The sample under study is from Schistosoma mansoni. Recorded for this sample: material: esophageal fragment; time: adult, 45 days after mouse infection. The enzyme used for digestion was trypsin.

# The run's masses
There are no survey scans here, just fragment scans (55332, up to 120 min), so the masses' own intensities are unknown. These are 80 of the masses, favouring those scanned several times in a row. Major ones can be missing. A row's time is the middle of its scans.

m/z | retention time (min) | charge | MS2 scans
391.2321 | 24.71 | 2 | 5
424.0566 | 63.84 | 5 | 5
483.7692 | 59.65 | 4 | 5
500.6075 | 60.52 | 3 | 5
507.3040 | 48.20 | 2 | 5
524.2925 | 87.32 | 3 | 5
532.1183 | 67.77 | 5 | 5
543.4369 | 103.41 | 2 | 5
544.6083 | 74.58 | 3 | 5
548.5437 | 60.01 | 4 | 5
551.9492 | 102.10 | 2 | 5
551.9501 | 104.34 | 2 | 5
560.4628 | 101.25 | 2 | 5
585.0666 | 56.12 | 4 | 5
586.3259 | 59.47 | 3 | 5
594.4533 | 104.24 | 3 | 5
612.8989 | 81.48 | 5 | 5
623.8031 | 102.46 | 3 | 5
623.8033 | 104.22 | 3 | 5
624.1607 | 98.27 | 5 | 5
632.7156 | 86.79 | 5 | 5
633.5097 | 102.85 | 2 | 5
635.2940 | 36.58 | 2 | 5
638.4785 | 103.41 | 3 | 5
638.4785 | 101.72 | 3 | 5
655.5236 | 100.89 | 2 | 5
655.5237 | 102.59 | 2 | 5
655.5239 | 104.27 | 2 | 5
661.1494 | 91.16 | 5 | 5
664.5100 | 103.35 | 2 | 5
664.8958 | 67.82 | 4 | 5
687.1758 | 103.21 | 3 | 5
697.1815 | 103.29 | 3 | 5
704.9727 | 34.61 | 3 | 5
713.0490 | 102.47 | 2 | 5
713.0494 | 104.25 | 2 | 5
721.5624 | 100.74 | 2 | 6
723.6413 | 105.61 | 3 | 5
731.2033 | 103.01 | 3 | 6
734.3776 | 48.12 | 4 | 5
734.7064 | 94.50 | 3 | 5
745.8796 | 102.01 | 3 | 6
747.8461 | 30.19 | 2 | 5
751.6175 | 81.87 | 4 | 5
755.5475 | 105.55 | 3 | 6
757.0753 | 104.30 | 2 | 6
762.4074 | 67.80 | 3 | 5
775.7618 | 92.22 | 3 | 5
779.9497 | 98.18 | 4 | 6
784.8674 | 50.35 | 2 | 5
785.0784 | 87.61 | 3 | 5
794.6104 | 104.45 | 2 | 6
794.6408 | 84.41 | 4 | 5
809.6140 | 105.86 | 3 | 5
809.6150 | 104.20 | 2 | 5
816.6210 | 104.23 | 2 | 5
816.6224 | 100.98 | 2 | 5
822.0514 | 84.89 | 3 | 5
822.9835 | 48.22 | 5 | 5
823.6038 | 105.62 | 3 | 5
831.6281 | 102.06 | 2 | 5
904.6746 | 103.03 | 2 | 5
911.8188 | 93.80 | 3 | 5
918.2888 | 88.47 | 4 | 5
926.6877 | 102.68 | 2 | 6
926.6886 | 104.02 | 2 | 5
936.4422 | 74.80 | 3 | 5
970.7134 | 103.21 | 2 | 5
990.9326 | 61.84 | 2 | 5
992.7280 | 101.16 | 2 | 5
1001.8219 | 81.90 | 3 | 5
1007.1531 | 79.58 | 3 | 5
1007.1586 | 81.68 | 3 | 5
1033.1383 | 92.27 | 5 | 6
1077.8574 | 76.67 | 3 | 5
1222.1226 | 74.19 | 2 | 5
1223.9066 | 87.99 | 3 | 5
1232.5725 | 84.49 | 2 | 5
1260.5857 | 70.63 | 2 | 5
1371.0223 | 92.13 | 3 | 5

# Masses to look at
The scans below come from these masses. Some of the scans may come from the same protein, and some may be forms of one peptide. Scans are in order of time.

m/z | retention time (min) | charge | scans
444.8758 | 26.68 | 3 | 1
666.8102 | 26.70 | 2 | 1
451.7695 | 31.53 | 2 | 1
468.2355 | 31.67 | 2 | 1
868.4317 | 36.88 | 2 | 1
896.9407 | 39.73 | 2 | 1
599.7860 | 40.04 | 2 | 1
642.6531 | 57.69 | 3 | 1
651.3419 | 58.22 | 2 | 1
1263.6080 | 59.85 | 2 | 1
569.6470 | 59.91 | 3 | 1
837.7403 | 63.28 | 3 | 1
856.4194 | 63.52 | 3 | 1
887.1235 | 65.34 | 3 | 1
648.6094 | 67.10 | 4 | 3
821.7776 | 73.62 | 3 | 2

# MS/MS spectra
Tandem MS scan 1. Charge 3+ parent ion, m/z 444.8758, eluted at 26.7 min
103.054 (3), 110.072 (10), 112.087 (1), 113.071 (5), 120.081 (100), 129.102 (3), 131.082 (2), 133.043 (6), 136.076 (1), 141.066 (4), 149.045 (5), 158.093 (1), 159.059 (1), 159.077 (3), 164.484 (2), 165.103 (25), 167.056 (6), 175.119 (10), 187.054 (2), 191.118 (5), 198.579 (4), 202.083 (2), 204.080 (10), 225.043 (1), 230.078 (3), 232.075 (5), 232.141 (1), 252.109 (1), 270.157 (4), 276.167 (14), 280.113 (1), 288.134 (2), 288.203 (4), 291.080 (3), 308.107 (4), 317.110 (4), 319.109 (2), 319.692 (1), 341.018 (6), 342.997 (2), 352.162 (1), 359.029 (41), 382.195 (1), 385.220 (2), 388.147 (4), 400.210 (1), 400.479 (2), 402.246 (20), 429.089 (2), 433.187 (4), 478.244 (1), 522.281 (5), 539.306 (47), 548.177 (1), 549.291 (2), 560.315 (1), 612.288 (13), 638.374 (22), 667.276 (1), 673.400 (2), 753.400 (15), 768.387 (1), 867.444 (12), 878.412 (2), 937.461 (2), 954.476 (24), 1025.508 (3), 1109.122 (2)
ID: FC(cam)ASNDVHNIR
Confidence in the match: 0.99
Other candidates: n/a
Source protein: Annexin, putative (A0A5K4F7B6)
Peak assignments:
110.072  imm H
112.087  imm R-NH3
120.081  imm F
131.082  int(AS-CO)
133.043  imm C(cam)
141.066  int(AS-H2O)
158.093  y_1-NH3
159.077  int(AS)
175.119  y_1
202.083  int(SN)
204.080  int(C(cam)A-CO)
230.078  int(ND)
232.075  int(C(cam)A)
252.109  int(HN)
270.157  y_4++
280.113  a_2
288.203  y_2
308.107  b_2
317.110  int(SND)
319.109  int(C(cam)AS)
319.692  y_5++
352.162  int(DVH)
385.220  y_3-NH3
388.147  int(ASND)
402.246  y_3
522.281  y_4-NH3
539.306  y_4
638.374  y_5
753.400  y_6
867.444  y_7
954.476  y_8
1025.508  y_9

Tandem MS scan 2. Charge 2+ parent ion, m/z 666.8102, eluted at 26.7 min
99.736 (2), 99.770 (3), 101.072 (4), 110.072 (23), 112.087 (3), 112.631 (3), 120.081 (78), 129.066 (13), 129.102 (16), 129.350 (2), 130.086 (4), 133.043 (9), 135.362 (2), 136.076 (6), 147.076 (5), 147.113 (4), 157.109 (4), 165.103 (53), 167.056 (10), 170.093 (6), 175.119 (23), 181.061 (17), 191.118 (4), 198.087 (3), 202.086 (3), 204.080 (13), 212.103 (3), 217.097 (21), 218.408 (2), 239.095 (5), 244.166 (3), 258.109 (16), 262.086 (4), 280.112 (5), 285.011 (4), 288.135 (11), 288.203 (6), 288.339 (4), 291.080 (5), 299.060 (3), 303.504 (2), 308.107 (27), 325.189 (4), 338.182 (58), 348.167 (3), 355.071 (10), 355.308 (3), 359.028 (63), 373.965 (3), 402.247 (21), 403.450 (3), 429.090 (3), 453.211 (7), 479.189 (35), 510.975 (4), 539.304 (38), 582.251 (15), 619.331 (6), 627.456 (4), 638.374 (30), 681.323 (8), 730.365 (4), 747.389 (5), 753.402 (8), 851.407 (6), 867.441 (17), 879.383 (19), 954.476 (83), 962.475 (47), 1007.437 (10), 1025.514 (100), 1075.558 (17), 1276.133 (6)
The same neutral mass as scan 1, in a different charge state and at about the same time. Recurring here: that scan's y_2, y_3, y_4, y_5, y_6, y_7, y_8 and y_9.
ID: FC(cam)ASNDVHNIR
Confidence in the match: 0.99
Other candidates: n/a
Source protein: Annexin, putative (A0A5K4F7B6)
Peak assignments:
110.072  imm H
112.087  imm R-NH3
120.081  imm F
133.043  imm C(cam)
157.109  y_1-H2O
175.119  y_1
280.112  a_2
288.203  y_2
308.107  b_2
402.247  y_3
539.304  y_4
638.374  y_5
753.402  y_6
867.441  y_7
954.476  y_8
1025.514  y_9
Apparently also in the isolation window: EQISQQEETIK (2+), giving y_1 147.113, b_2 258.109, y_5 619.331, y_6 747.389, y_8 962.475, y_9 1075.558

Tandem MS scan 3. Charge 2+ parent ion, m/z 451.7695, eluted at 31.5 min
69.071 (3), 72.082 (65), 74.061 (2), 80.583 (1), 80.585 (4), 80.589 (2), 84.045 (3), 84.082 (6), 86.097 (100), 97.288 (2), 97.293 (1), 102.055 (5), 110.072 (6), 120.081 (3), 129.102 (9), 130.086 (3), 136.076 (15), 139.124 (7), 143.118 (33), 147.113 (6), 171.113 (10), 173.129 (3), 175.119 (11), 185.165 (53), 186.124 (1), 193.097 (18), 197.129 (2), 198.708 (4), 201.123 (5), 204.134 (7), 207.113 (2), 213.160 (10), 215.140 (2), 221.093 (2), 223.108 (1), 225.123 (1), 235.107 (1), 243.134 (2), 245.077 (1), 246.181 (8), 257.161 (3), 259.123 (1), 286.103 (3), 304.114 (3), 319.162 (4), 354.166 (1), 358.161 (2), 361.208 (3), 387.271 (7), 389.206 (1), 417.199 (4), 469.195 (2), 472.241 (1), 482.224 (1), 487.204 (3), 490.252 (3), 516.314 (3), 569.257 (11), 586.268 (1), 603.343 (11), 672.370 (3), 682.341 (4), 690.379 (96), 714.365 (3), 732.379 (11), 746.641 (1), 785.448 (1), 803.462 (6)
ID: VISSEIVR
Confidence in the match: 0.99
Other candidates: n/a
Source protein: Protein-L-isoaspartate O-methyltransferase (A0A3Q0KGC9)
Peak assignments:
72.082  imm V
84.045  imm E-H2O
86.097  imm L/I
102.055  imm E
173.129  int(IS-CO)
175.119  y_1
185.165  a_2
201.123  int(IS)
213.160  b_2
215.140  int(EI-CO)
225.123  int(EI-H2O)
243.134  int(EI)
257.161  y_2-NH3
286.103  int(SSE-H2O)
304.114  int(SSE)
387.271  y_3
417.199  int(ISSE)
516.314  y_4
603.343  y_5
672.370  y_6-H2O
690.379  y_6
785.448  y_7-H2O
803.462  y_7
Apparently also in the isolation window: GYISYDGK (2+), giving y_1 147.113, y_2 204.134, b_2 221.093, y_3 319.162, y_4 482.224, y_5 569.257, y_6 682.341

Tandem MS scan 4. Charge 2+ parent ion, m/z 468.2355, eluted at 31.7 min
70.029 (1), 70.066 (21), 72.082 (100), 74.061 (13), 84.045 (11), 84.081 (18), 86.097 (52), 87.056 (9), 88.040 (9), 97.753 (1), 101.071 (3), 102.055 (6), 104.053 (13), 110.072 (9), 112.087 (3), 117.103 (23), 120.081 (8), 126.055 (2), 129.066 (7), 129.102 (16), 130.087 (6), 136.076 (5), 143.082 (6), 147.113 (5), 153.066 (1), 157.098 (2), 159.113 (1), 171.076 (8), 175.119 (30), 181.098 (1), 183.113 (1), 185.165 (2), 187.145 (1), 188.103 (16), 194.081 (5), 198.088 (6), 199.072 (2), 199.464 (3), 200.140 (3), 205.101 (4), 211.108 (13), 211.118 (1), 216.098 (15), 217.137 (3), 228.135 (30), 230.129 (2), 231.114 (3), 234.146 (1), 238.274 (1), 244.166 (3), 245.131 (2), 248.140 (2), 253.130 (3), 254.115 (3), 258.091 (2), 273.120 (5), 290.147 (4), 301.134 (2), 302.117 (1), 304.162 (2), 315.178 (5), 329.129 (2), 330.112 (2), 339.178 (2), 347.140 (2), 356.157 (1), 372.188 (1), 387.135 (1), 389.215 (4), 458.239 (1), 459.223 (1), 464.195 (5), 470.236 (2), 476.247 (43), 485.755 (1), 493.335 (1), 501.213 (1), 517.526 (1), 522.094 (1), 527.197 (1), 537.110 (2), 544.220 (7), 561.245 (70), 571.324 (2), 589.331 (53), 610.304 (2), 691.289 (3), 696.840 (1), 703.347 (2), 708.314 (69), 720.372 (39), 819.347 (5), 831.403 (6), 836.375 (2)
ID: NTMLSVDR
Confidence in the match: 0.99
Other candidates: n/a
Source protein: Protein-L-isoaspartate O-methyltransferase (A0A3Q0KGC9)
Peak assignments:
72.082  imm V
74.061  imm T
86.097  imm L/I
87.056  a_1
88.040  imm D
104.053  imm M
112.087  imm R-NH3
175.119  y_1
188.103  a_2
198.088  b_2-H2O
199.072  b_2-NH3
216.098  b_2
217.137  int(ML-CO)
245.131  int(ML)
273.120  y_2-NH3
290.147  y_2
329.129  b_3-H2O
330.112  b_3-NH3
347.140  b_3
372.188  y_3-NH3
389.215  y_3
458.239  y_4-H2O
476.247  y_4
571.324  y_5-H2O
589.331  y_5
703.347  y_6-NH3
720.372  y_6

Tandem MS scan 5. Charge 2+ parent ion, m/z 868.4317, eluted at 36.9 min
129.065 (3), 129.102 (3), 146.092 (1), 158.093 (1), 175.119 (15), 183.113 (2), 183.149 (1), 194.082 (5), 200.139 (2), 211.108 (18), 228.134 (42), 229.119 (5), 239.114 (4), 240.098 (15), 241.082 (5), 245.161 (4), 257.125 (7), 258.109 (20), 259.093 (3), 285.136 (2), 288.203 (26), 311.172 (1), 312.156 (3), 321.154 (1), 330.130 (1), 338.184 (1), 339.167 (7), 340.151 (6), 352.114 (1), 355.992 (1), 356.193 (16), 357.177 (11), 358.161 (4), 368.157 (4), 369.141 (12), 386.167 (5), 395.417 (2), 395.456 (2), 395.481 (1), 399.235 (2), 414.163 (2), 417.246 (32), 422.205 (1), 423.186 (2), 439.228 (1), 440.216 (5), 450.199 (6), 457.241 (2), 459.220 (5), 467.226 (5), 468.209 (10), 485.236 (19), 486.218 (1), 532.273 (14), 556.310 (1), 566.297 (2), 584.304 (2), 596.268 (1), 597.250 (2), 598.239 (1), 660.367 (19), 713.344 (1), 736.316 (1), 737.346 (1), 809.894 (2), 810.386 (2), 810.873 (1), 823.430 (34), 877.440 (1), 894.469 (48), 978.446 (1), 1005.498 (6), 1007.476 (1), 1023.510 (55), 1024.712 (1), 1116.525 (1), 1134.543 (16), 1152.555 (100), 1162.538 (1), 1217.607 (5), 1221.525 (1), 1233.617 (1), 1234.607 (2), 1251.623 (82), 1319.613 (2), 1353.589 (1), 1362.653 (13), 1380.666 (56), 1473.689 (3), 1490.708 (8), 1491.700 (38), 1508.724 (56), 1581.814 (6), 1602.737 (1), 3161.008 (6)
ID: VQQEVEEAYKDELR
Confidence in the match: 0.99
Other candidates: n/a
Source protein: Alpha-1,4 glucan phosphorylase (A0A3Q0KNL7)
Peak assignments:
158.093  y_1-NH3
175.119  y_1
200.139  a_2
211.108  b_2-NH3
228.134  b_2
229.119  int(EV)
240.098  int(QE-H2O)
241.082  int(EE-H2O)
257.125  int(QQ)
258.109  int(QE)
259.093  int(EE)
288.203  y_2
330.130  int(EEA)
338.184  b_3-H2O
339.167  b_3-NH3
340.151  int(EVE-H2O)
356.193  b_3
357.177  int(QEV)
358.161  int(EVE)
368.157  int(QQE-H2O)
386.167  int(QQE)
399.235  y_3-H2O
417.246  y_3
439.228  y_7-NH3++
457.241  a_4
467.226  b_4-H2O
468.209  b_4-NH3
485.236  b_4
486.218  int(QEVE)
532.273  y_4
556.310  a_5
566.297  b_5-H2O
584.304  b_5
660.367  y_5
713.344  b_6
809.894  y_13-H2O++
810.386  y_13-NH3++
823.430  y_6
877.440  y_7-NH3
894.469  y_7
1005.498  y_8-H2O
1023.510  y_8
1134.543  y_9-H2O
1152.555  y_9
1233.617  y_10-H2O
1251.623  y_10
1319.613  b_11
1362.653  y_11-H2O
1380.666  y_11
1490.708  y_12-H2O
1491.700  y_12-NH3
1508.724  y_12

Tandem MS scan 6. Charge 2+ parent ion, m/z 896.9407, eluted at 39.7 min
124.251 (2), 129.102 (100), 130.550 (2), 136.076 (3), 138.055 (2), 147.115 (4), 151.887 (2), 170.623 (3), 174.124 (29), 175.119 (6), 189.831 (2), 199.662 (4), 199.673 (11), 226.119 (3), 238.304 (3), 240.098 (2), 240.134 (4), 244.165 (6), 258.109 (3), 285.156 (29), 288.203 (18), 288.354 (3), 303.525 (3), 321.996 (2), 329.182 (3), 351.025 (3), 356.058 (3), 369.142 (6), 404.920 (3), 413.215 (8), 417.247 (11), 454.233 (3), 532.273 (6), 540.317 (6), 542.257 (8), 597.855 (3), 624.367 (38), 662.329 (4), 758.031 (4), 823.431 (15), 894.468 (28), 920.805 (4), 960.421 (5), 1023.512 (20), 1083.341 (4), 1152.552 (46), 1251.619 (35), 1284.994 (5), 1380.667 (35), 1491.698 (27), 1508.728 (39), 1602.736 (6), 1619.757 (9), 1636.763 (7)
Against scan 5, this peptide measures about 57.02 Da heavier. The peaks in common include scan 5's y_4, y_6, y_7, y_8, y_9, y_10, y_11 and y_12. Moved by the same mass: that scan's b_2 to 285.156, b_3 to 413.215, b_4 to 542.257.
ID: (cam)-VQQEVEEAYKDELR
Confidence in the match: 0.65
Other candidates: n/a
Source protein: Alpha-1,4 glucan phosphorylase (A0A3Q0KNL7), if the peptide is right
Peak assignments:
129.102  a_1
136.076  imm Y
175.119  y_1
240.098  int(QE-H2O)
258.109  int(QE)
285.156  b_2
288.203  y_2
413.215  b_3
417.247  y_3
532.273  y_4
542.257  b_4
823.431  y_6
894.468  y_7
1023.512  y_8
1152.552  y_9
1251.619  y_10
1380.667  y_11
1491.698  y_12-NH3
1508.728  y_12
1619.757  y_13-NH3

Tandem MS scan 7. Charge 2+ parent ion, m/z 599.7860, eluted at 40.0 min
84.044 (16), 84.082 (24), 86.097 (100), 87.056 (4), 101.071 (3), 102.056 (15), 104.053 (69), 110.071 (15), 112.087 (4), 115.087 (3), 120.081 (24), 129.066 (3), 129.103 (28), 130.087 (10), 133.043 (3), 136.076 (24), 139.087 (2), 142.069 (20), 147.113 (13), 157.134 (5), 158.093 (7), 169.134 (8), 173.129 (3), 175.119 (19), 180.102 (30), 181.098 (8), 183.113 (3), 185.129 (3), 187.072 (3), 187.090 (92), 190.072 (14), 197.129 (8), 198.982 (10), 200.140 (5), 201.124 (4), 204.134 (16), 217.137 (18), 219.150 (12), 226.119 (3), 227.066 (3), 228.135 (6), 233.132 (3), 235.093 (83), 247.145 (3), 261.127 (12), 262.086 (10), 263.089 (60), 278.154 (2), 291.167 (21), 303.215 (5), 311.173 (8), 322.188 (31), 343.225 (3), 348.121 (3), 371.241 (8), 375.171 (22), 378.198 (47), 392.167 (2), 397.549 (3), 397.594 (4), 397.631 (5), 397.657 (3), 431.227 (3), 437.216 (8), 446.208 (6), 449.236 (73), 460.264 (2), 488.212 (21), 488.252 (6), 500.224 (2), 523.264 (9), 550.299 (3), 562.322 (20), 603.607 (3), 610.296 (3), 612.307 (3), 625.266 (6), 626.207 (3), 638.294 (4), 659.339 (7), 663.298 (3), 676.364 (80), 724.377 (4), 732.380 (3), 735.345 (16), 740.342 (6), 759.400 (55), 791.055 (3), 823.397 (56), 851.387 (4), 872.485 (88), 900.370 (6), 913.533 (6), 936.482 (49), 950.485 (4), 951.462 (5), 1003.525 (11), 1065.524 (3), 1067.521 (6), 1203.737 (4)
ID: MMLM(ox)NIASSGK
Confidence in the match: 0.99
Other candidates: n/a
Source protein: Alpha-1,4 glucan phosphorylase (A0A3Q0KNL7)
Peak assignments:
84.082  imm K-NH3
86.097  imm L/I
87.056  imm N
104.053  imm M
129.103  y_1-H2O
130.087  y_1-NH3
147.113  y_1
157.134  int(IA-CO)
185.129  int(IA)
200.140  int(NI-CO)
204.134  y_2
228.135  int(NI)
233.132  int(LM(ox)-CO)
235.093  a_2
261.127  int(LM(ox))
262.086  int(M(ox)N)
263.089  b_2
291.167  y_3
375.171  int(LM(ox)N)
378.198  y_4
392.167  int(MLM(ox))
431.227  y_5-H2O
446.208  int(M(ox)NIA)
449.236  y_5
488.252  int(LM(ox)NI)
562.322  y_6
659.339  y_7-NH3
676.364  y_7
759.400  y_8-CH4SO
823.397  y_8
872.485  y_9-CH4SO
936.482  y_9
1003.525  y_10-CH4SO
1067.521  y_10

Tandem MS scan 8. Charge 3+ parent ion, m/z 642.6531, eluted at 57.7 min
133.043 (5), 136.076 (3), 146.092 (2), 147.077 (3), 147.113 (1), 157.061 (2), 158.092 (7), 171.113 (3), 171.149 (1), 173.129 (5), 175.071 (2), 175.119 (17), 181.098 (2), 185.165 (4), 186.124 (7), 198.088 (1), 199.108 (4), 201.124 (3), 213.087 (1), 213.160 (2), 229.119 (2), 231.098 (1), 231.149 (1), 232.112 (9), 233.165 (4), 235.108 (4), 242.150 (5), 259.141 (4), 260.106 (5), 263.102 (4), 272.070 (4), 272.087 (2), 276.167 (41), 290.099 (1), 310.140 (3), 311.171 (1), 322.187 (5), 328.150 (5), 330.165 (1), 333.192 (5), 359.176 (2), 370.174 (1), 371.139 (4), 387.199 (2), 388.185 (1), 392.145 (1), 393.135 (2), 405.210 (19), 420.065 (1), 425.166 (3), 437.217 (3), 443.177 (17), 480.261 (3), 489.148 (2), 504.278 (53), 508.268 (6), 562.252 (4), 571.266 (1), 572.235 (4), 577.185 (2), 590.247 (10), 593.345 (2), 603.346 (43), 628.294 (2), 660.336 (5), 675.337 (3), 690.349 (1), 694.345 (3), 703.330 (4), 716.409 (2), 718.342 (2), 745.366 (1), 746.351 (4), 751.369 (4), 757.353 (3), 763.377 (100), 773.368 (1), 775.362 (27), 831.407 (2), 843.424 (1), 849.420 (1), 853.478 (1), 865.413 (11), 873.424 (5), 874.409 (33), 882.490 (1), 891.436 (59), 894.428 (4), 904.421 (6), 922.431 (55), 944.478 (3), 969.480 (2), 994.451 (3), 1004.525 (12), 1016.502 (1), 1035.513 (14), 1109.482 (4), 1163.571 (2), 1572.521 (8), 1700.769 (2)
ID: FGKPTEDFLQC(cam)VVETR
Confidence in the match: 0.99
Other candidates: n/a
Source protein: Annexin, putative (A0A5K4F7B6)
Peak assignments:
133.043  imm C(cam)
158.092  y_1-NH3
171.113  int(PT-CO)
175.119  y_1
181.098  int(PT-H2O)
186.124  int(GK)
199.108  int(PT)
201.124  int(VE-CO)
213.087  int(TE-H2O)
229.119  int(VE)
231.098  int(TE)
232.112  int(C(cam)V-CO)
235.108  int(DF-CO)
242.150  int(LQ)
259.141  y_2-NH3
260.106  int(C(cam)V)
263.102  int(DF)
276.167  y_2
310.140  int(PTE-H2O)
328.150  int(PTE)
330.165  int(VET)
333.192  b_3
359.176  int(C(cam)VV)
387.199  y_3-H2O
388.185  b_7++
392.145  int(EDF)
405.210  y_3
437.217  y_7-H2O++
443.177  int(PTED)
504.278  y_4
590.247  int(PTEDF)
603.346  y_5
660.336  b_6
703.330  b_12-NH3++
745.366  y_6-H2O
746.351  y_6-NH3
757.353  b_7-H2O
763.377  y_6
775.362  b_7
873.424  y_7-H2O
874.409  y_7-NH3
891.436  y_7
904.421  b_8-H2O
922.431  b_8
1004.525  y_8
1035.513  b_9
1163.571  b_10

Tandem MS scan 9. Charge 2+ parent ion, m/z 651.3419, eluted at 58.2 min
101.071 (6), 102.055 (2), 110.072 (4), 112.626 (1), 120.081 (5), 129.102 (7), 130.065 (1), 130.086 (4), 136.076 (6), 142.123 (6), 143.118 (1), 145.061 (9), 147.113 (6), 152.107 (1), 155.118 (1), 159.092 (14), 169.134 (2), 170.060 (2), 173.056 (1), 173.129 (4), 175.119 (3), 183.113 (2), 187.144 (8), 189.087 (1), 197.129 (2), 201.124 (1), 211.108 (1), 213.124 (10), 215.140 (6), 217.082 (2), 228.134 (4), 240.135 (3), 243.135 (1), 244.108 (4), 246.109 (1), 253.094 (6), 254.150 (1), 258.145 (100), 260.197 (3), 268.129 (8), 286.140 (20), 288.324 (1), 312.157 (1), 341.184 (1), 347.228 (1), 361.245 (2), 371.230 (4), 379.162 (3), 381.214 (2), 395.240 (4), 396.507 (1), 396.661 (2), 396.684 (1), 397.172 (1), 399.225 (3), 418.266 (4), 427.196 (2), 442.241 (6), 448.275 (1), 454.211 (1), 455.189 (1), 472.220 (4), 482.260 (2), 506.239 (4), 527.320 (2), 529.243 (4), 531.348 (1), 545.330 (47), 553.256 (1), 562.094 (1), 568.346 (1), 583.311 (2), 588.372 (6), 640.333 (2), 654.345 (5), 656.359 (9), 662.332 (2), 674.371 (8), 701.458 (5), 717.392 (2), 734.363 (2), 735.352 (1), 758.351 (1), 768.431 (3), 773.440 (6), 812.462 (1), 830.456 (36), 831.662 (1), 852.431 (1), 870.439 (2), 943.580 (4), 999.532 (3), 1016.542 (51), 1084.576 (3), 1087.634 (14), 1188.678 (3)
ID: (cam)-DIWGVEPSTIK
Confidence in the match: 0.80
Other candidates: n/a
Source protein: Alpha-1,4 glucan phosphorylase (A0A3Q0KNL7), if the peptide is right
Peak assignments:
102.055  imm E
129.102  y_1-H2O
130.086  y_1-NH3
145.061  a_1
147.113  y_1
159.092  imm W
173.056  b_1
187.144  int(TI-CO)
189.087  int(ST)
197.129  int(TI-H2O)
215.140  int(TI)
244.108  int(WG)
258.145  a_2
260.197  y_2
268.129  b_2-H2O
286.140  b_2
361.245  y_3
399.225  int(PSTI)
448.275  y_4
454.211  b_3-H2O
472.220  b_3
527.320  y_5-H2O
529.243  b_4
545.330  y_5
656.359  y_6-H2O
674.371  y_6
773.440  y_7
830.456  y_8
1016.542  y_9

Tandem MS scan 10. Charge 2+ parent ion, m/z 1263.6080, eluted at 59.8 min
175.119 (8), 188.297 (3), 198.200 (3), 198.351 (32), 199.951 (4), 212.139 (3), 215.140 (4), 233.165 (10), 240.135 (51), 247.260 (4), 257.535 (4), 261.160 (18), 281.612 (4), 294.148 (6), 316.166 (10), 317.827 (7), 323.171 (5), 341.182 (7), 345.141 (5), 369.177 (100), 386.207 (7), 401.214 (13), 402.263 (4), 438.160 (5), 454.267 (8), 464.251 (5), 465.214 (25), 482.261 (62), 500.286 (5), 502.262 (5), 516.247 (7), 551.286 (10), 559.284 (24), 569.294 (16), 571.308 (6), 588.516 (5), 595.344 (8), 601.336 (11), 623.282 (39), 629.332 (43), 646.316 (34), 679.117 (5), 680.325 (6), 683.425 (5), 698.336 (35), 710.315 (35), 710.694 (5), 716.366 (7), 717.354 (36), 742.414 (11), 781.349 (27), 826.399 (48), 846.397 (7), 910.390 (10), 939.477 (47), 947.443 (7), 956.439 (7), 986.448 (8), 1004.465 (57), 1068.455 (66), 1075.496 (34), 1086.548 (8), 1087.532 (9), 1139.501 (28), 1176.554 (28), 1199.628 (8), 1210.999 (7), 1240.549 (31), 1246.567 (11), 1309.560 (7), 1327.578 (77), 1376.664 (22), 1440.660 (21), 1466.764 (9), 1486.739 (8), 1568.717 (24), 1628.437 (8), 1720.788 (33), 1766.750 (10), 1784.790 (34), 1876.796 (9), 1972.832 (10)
ID: IFPAAELSEQISTAGTEASGTGNM(ox)K
Confidence in the match: 0.99
Other candidates: n/a
Source protein: Alpha-1,4 glucan phosphorylase (A0A3Q0KNL7)
Peak assignments:
233.165  a_2
240.135  int(PAA)
261.160  b_2
294.148  y_2
316.166  int(FPA)
345.141  int(SEQ)
369.177  int(PAAE)
401.214  y_4-CH4SO
465.214  y_4
482.261  int(PAAEL)
500.286  b_5
502.262  y_5-CH4SO
559.284  y_6-CH4SO
569.294  int(PAAELS)
601.336  a_6
623.282  y_6
629.332  b_6
646.316  y_7-CH4SO
710.315  y_7
717.354  y_8-CH4SO
742.414  b_7
781.349  y_8
846.397  y_9-CH4SO
910.390  y_9
947.443  y_10-CH4SO
1004.465  y_11-CH4SO
1068.455  y_11
1075.496  y_12-CH4SO
1086.548  b_10
1139.501  y_12
1176.554  y_13-CH4SO
1199.628  b_11
1240.549  y_13
1309.560  y_14-H2O
1327.578  y_14
1376.664  y_15-CH4SO
1440.660  y_15
1568.717  y_16
1720.788  y_18-CH4SO
1784.790  y_18

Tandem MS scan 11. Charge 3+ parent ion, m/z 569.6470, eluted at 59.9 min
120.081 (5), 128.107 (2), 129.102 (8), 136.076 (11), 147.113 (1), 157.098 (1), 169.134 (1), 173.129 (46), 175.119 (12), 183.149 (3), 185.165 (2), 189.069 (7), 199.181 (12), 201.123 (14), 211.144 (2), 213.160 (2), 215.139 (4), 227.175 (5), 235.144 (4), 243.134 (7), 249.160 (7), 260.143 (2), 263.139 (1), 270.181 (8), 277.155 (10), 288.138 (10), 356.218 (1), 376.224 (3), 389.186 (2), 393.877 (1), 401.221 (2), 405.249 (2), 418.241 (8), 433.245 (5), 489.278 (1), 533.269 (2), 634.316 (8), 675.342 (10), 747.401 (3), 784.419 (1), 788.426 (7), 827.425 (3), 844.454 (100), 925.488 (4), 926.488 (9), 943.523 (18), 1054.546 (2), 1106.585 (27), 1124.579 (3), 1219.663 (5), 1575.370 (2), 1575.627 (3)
ID: SLMGVIYVPLTDKDR
Confidence in the match: 0.90
Other candidates: n/a
Source protein: Protein-L-isoaspartate O-methyltransferase (A0A3Q0KGC9)
Peak assignments:
129.102  int(GV-CO)
136.076  imm Y
157.098  int(GV)
173.129  a_2
175.119  y_1
183.149  int(PL-CO)
185.165  int(VI-CO)
189.069  int(MG)
201.123  b_2
211.144  int(PL)
213.160  int(VI)
215.139  int(LT)
235.144  int(YV-CO)
249.160  int(IY-CO)
263.139  int(YV)
270.181  int(GVI)
277.155  int(IY)
288.138  int(MGV)
376.224  int(VIY)
389.186  b_4
401.221  int(LMGV)
418.241  y_3
433.245  int(GVIY)
533.269  y_4
634.316  y_5
747.401  y_6
827.425  y_7-NH3
844.454  y_7
926.488  y_8-NH3
943.523  y_8
1106.585  y_9
1219.663  y_10
Apparently also in the isolation window: LILEIAQHLGENTVR (3+), giving b_2 227.175, y_4 489.278, y_6 675.342, y_7 788.426, y_8 925.488, y_10 1124.579

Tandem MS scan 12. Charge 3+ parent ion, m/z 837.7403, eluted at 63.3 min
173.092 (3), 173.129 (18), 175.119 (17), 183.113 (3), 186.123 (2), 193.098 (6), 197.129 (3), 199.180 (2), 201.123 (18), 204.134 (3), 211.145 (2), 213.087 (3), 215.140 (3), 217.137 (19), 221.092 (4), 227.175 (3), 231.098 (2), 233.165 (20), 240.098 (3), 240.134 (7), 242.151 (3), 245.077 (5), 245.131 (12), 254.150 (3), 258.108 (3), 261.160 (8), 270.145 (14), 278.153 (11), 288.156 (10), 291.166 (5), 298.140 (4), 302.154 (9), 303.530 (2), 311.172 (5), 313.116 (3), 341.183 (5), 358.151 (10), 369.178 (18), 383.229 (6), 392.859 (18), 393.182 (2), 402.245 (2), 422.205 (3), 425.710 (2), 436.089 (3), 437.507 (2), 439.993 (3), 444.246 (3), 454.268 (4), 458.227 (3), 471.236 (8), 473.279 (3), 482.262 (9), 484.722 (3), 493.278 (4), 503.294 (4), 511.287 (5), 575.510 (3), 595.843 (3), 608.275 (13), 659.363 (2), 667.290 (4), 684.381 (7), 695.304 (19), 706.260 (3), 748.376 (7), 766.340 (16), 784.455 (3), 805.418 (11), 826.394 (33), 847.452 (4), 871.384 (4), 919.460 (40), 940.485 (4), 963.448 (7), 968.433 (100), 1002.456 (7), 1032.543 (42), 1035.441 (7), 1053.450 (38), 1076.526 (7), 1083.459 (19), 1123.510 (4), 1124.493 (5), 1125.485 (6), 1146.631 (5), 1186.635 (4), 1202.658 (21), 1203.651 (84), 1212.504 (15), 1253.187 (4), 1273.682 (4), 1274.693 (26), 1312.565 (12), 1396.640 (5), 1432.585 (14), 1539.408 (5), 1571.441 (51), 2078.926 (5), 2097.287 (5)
Relative to scan 10, the neutral mass is about 15.00 Da lighter. Recurring here: that scan's b_2. Shifted by that mass: that scan's y_6 to 608.275, y_7 to 695.304, y_8 to 766.340, y_11 to 1053.450, y_12 to 1124.493.
ID: IFPAAELSEQISTAGTEASGTGN(deam)MK
Confidence in the match: 0.65
Other candidates: n/a
Source protein: Alpha-1,4 glucan phosphorylase (A0A3Q0KNL7), if the peptide is right
Peak assignments:
233.165  a_2
261.160  b_2
278.153  y_2
393.182  y_3
608.275  y_6
695.304  y_7
766.340  y_8
940.485  b_9-H2O
1035.441  y_11-H2O
1053.450  y_11
1124.493  y_12
1312.565  y_14

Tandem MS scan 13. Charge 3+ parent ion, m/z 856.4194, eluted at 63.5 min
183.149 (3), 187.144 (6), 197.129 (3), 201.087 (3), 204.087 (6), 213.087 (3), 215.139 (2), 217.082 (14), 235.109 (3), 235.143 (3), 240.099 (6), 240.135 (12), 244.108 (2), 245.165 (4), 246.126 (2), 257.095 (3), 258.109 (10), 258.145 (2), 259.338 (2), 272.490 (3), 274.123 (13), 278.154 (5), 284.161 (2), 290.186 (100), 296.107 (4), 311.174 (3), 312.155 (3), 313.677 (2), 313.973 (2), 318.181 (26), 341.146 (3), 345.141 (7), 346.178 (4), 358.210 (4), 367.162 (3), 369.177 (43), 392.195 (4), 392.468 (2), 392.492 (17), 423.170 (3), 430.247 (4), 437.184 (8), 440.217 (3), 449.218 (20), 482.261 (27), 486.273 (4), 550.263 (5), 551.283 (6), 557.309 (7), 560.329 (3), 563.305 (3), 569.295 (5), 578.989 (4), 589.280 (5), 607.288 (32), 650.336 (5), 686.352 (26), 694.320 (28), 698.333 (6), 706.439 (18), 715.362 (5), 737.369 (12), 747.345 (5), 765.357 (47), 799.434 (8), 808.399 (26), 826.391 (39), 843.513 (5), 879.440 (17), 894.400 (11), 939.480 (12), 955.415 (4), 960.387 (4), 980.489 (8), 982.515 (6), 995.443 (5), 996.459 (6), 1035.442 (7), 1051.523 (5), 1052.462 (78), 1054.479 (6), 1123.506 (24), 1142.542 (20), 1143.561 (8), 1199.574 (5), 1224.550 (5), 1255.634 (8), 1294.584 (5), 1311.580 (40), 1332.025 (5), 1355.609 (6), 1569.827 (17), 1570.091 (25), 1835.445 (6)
ID: (cam)-IFPAAELSEQISTAGTEASGTGNMK
Confidence in the match: 0.70
Other candidates: n/a
Source protein: Alpha-1,4 glucan phosphorylase (A0A3Q0KNL7), if the peptide is right
Peak assignments:
201.087  int(AE)
217.082  int(SE)
240.099  int(EQ-H2O)
240.135  int(PAA)
258.109  int(EQ)
278.154  y_2
290.186  a_2
318.181  b_2
345.141  int(SEQ)
369.177  int(PAAE)
392.195  y_3
449.218  y_4
482.261  int(PAAEL)
486.273  b_4
550.263  y_5
557.309  b_5
569.295  int(PAAELS)
589.280  y_6-H2O
607.288  y_6
686.352  b_6
694.320  y_7
747.345  y_8-H2O
765.357  y_8
799.434  b_7
894.400  y_9
995.443  y_10
1035.442  y_11-NH3
1052.462  y_11
1123.506  y_12
1143.561  b_10
1224.550  y_13
1311.580  y_14

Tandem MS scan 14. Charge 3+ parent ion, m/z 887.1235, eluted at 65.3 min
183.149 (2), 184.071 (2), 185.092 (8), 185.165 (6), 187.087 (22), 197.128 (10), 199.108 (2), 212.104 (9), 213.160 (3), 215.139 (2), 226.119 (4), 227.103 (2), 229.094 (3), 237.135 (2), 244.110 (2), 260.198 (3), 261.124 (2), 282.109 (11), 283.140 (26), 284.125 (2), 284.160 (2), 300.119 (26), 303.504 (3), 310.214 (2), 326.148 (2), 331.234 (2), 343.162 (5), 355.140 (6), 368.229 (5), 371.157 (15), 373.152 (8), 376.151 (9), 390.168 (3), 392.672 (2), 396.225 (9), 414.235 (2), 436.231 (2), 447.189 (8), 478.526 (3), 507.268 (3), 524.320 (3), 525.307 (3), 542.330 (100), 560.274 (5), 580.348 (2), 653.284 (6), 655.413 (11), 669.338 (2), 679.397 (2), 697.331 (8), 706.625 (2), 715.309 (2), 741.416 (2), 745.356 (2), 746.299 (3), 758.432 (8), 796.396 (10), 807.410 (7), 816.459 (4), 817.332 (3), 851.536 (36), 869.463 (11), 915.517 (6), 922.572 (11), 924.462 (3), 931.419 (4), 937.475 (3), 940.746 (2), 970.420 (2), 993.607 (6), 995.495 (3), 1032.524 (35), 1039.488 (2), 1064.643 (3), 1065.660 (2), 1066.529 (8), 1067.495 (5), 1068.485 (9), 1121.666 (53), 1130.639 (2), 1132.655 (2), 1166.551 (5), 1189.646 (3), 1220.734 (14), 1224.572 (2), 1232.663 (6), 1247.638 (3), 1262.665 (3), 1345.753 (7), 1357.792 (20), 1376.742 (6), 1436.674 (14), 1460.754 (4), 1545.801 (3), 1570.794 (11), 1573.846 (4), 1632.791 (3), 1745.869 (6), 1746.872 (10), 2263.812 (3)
ID: EGWPSDAPYDAIHVGAAAPVIPNALK
Confidence in the match: 0.90
Other candidates: n/a
Source protein: Protein-L-isoaspartate O-methyltransferase (A0A3Q0KGC9)
Peak assignments:
260.198  y_2
282.109  int(PSD-H2O)
283.140  int(PNA)
284.125  int(DAP)
300.119  int(PSD)
310.214  int(PVI)
331.234  y_3
355.140  b_3-H2O
371.157  int(PSDA)
373.152  b_3
376.151  int(PYD)
396.225  int(IPNA)
447.189  int(DAPY)
525.307  y_5-NH3
542.330  y_5
560.274  int(PYDAI)
655.413  y_6
679.397  y_14++
697.331  int(PYDAIH)
851.536  y_8
922.572  y_9
993.607  y_10
1064.643  y_11
1121.666  y_12
1220.734  y_13
1357.792  y_14

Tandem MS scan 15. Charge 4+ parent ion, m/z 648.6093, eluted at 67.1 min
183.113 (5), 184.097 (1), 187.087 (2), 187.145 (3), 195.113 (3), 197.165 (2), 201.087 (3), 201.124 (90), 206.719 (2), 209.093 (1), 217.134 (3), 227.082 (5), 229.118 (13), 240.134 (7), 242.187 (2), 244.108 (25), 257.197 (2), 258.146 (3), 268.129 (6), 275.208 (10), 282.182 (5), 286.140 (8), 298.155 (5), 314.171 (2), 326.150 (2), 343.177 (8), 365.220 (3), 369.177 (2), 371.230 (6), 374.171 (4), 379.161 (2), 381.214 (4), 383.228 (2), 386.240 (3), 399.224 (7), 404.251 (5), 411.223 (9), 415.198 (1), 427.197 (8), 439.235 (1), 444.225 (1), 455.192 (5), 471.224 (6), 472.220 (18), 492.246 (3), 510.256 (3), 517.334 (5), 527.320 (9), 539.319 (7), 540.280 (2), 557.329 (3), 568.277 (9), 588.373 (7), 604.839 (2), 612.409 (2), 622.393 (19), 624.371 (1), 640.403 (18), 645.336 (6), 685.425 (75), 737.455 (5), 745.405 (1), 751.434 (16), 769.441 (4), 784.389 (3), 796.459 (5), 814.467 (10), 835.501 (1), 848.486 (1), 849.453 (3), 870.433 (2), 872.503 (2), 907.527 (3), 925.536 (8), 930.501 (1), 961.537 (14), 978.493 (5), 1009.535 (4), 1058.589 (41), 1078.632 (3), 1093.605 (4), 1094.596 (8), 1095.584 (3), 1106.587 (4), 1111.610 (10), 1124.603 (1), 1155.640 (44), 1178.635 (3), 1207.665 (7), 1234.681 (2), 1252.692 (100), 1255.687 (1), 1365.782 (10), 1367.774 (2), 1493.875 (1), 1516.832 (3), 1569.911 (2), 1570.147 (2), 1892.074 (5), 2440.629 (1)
ID: DIWGVEPSTIKLPPPFEPAIEKK
Confidence in the match: 0.99
Other candidates: n/a
Source protein: Alpha-1,4 glucan phosphorylase (A0A3Q0KNL7)
Peak assignments:
195.113  int(PP)
201.124  a_2
229.118  b_2
240.134  int(EK-H2O)
242.187  int(IK)
244.108  int(WG)
257.197  y_2-H2O
258.146  int(EK)
268.129  int(GVE-H2O)
275.208  y_2
282.182  int(PAI)
286.140  int(GVE)
314.171  int(AIE)
343.177  int(WGV)
371.230  int(IEK)
374.171  int(PFE)
386.240  y_3-H2O
399.224  y_7-NH3++
404.251  y_3
411.223  int(EPAI)
415.198  b_3
439.235  int(PPPF)
444.225  a_4
471.224  int(PPFE)
472.220  b_4
517.334  y_4
527.320  int(PSTIK)
539.319  int(PAIEK)
568.277  int(PPPFE)
588.373  y_5
640.403  int(PSTIKL)
685.425  y_6
796.459  y_7-H2O
814.467  y_7
961.537  y_8
1058.589  y_9
1094.596  b_20++
1155.640  y_10
1234.681  y_11-H2O
1252.692  y_11
1365.782  y_12
1493.875  y_13

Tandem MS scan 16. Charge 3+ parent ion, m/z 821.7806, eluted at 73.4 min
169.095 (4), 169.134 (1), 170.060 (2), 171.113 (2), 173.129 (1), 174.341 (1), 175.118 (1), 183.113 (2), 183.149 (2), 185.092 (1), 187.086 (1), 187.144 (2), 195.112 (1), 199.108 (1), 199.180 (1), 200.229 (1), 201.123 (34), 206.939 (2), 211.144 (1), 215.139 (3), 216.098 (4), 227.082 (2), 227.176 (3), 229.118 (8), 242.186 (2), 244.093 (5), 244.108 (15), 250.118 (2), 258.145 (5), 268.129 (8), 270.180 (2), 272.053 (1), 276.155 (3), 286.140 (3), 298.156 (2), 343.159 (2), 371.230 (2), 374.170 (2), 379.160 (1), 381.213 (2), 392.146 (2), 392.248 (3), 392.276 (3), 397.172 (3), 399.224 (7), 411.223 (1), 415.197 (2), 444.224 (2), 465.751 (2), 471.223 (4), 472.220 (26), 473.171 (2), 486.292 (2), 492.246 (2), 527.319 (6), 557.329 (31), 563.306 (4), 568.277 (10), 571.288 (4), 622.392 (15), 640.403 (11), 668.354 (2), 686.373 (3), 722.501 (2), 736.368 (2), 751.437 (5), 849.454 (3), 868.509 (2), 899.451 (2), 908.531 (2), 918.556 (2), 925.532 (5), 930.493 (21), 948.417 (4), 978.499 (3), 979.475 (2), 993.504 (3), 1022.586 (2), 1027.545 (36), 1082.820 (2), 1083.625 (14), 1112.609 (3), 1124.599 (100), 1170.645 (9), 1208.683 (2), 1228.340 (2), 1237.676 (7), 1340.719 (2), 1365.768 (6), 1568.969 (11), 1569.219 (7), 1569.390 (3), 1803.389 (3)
Relative to scan 15, this peptide measures about 128.09 Da lighter. Recurring here: that scan's b_2, b_3 and b_4. Shifted by that mass: that scan's y_3 to 276.155 (y_2 here), y_6 to 557.329 (y_5 here), y_7 to 686.373 (y_6 here), y_9 to 930.493 (y_8 here), y_10 to 1027.545 (y_9 here).
ID: DIWGVEPSTIKLPPPFEPAIEK
Confidence in the match: 0.99
Other candidates: n/a
Source protein: Alpha-1,4 glucan phosphorylase (A0A3Q0KNL7)
Peak assignments:
169.095  int(PA)
183.149  int(LP-CO)
185.092  int(PS)
187.144  int(TI-CO)
195.112  int(PP)
201.123  a_2
211.144  int(LP)
215.139  int(TI)
229.118  b_2
242.186  int(IK)
244.108  int(WG)
258.145  y_2-H2O
268.129  int(GVE-H2O)
276.155  y_2
286.140  int(GVE)
371.230  y_3-H2O
374.170  int(PFE)
399.224  int(PSTI)
411.223  int(EPAI)
415.197  b_3
444.224  a_4
465.751  y_8++
471.223  int(PPFE)
472.220  b_4
527.319  int(PSTIK)
557.329  y_5
568.277  int(PPPFE)
571.288  b_5
640.403  int(PSTIKL)
686.373  y_6
930.493  y_8
1027.545  y_9
1124.599  y_10
1237.676  y_11
1365.768  y_12

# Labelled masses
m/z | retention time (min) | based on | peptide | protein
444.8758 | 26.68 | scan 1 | FC(cam)ASNDVHNIR | Annexin, putative (A0A5K4F7B6)
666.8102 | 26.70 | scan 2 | FC(cam)ASNDVHNIR | Annexin, putative (A0A5K4F7B6)
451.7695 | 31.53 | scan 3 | VISSEIVR | Protein-L-isoaspartate O-methyltransferase (A0A3Q0KGC9)
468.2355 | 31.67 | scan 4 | NTMLSVDR | Protein-L-isoaspartate O-methyltransferase (A0A3Q0KGC9)
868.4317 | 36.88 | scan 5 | VQQEVEEAYKDELR | Alpha-1,4 glucan phosphorylase (A0A3Q0KNL7)
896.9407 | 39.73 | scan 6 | (cam)-VQQEVEEAYKDELR (uncertain) | Alpha-1,4 glucan phosphorylase (A0A3Q0KNL7), if the peptide is right
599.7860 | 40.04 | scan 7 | MMLM(ox)NIASSGK | Alpha-1,4 glucan phosphorylase (A0A3Q0KNL7)
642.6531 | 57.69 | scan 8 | FGKPTEDFLQC(cam)VVETR | Annexin, putative (A0A5K4F7B6)
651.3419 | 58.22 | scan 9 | (cam)-DIWGVEPSTIK (uncertain) | Alpha-1,4 glucan phosphorylase (A0A3Q0KNL7), if the peptide is right
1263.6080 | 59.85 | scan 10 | IFPAAELSEQISTAGTEASGTGNM(ox)K | Alpha-1,4 glucan phosphorylase (A0A3Q0KNL7)
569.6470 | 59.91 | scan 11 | SLMGVIYVPLTDKDR | Protein-L-isoaspartate O-methyltransferase (A0A3Q0KGC9)
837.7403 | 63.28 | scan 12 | IFPAAELSEQISTAGTEASGTGN(deam)MK (uncertain) | Alpha-1,4 glucan phosphorylase (A0A3Q0KNL7), if the peptide is right
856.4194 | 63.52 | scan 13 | (cam)-IFPAAELSEQISTAGTEASGTGNMK (uncertain) | Alpha-1,4 glucan phosphorylase (A0A3Q0KNL7), if the peptide is right
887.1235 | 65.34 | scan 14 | EGWPSDAPYDAIHVGAAAPVIPNALK | Protein-L-isoaspartate O-methyltransferase (A0A3Q0KGC9)
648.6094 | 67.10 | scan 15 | DIWGVEPSTIKLPPPFEPAIEKK | Alpha-1,4 glucan phosphorylase (A0A3Q0KNL7)
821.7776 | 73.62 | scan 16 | DIWGVEPSTIKLPPPFEPAIEK | Alpha-1,4 glucan phosphorylase (A0A3Q0KNL7)

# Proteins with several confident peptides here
- Scans 1, 2 and 8: 2 peptides of Annexin, putative (A0A5K4F7B6). These scans cover residues 166-176 and 291-306 of its 481 residues.
- Scans 3, 4, 11 and 14: 4 peptides of Protein-L-isoaspartate O-methyltransferase (A0A3Q0KGC9). These scans cover residues 22-37, 153-178 and 215-229 of its 275 residues.
- Scans 5, 7, 10, 15 and 16: 5 peptides of Alpha-1,4 glucan phosphorylase (A0A3Q0KNL7). These scans cover residues 652-676, 779-792, 796-806 and 819-841 of its 841 residues. Scans 6, 9, 12 and 13 may belong here too.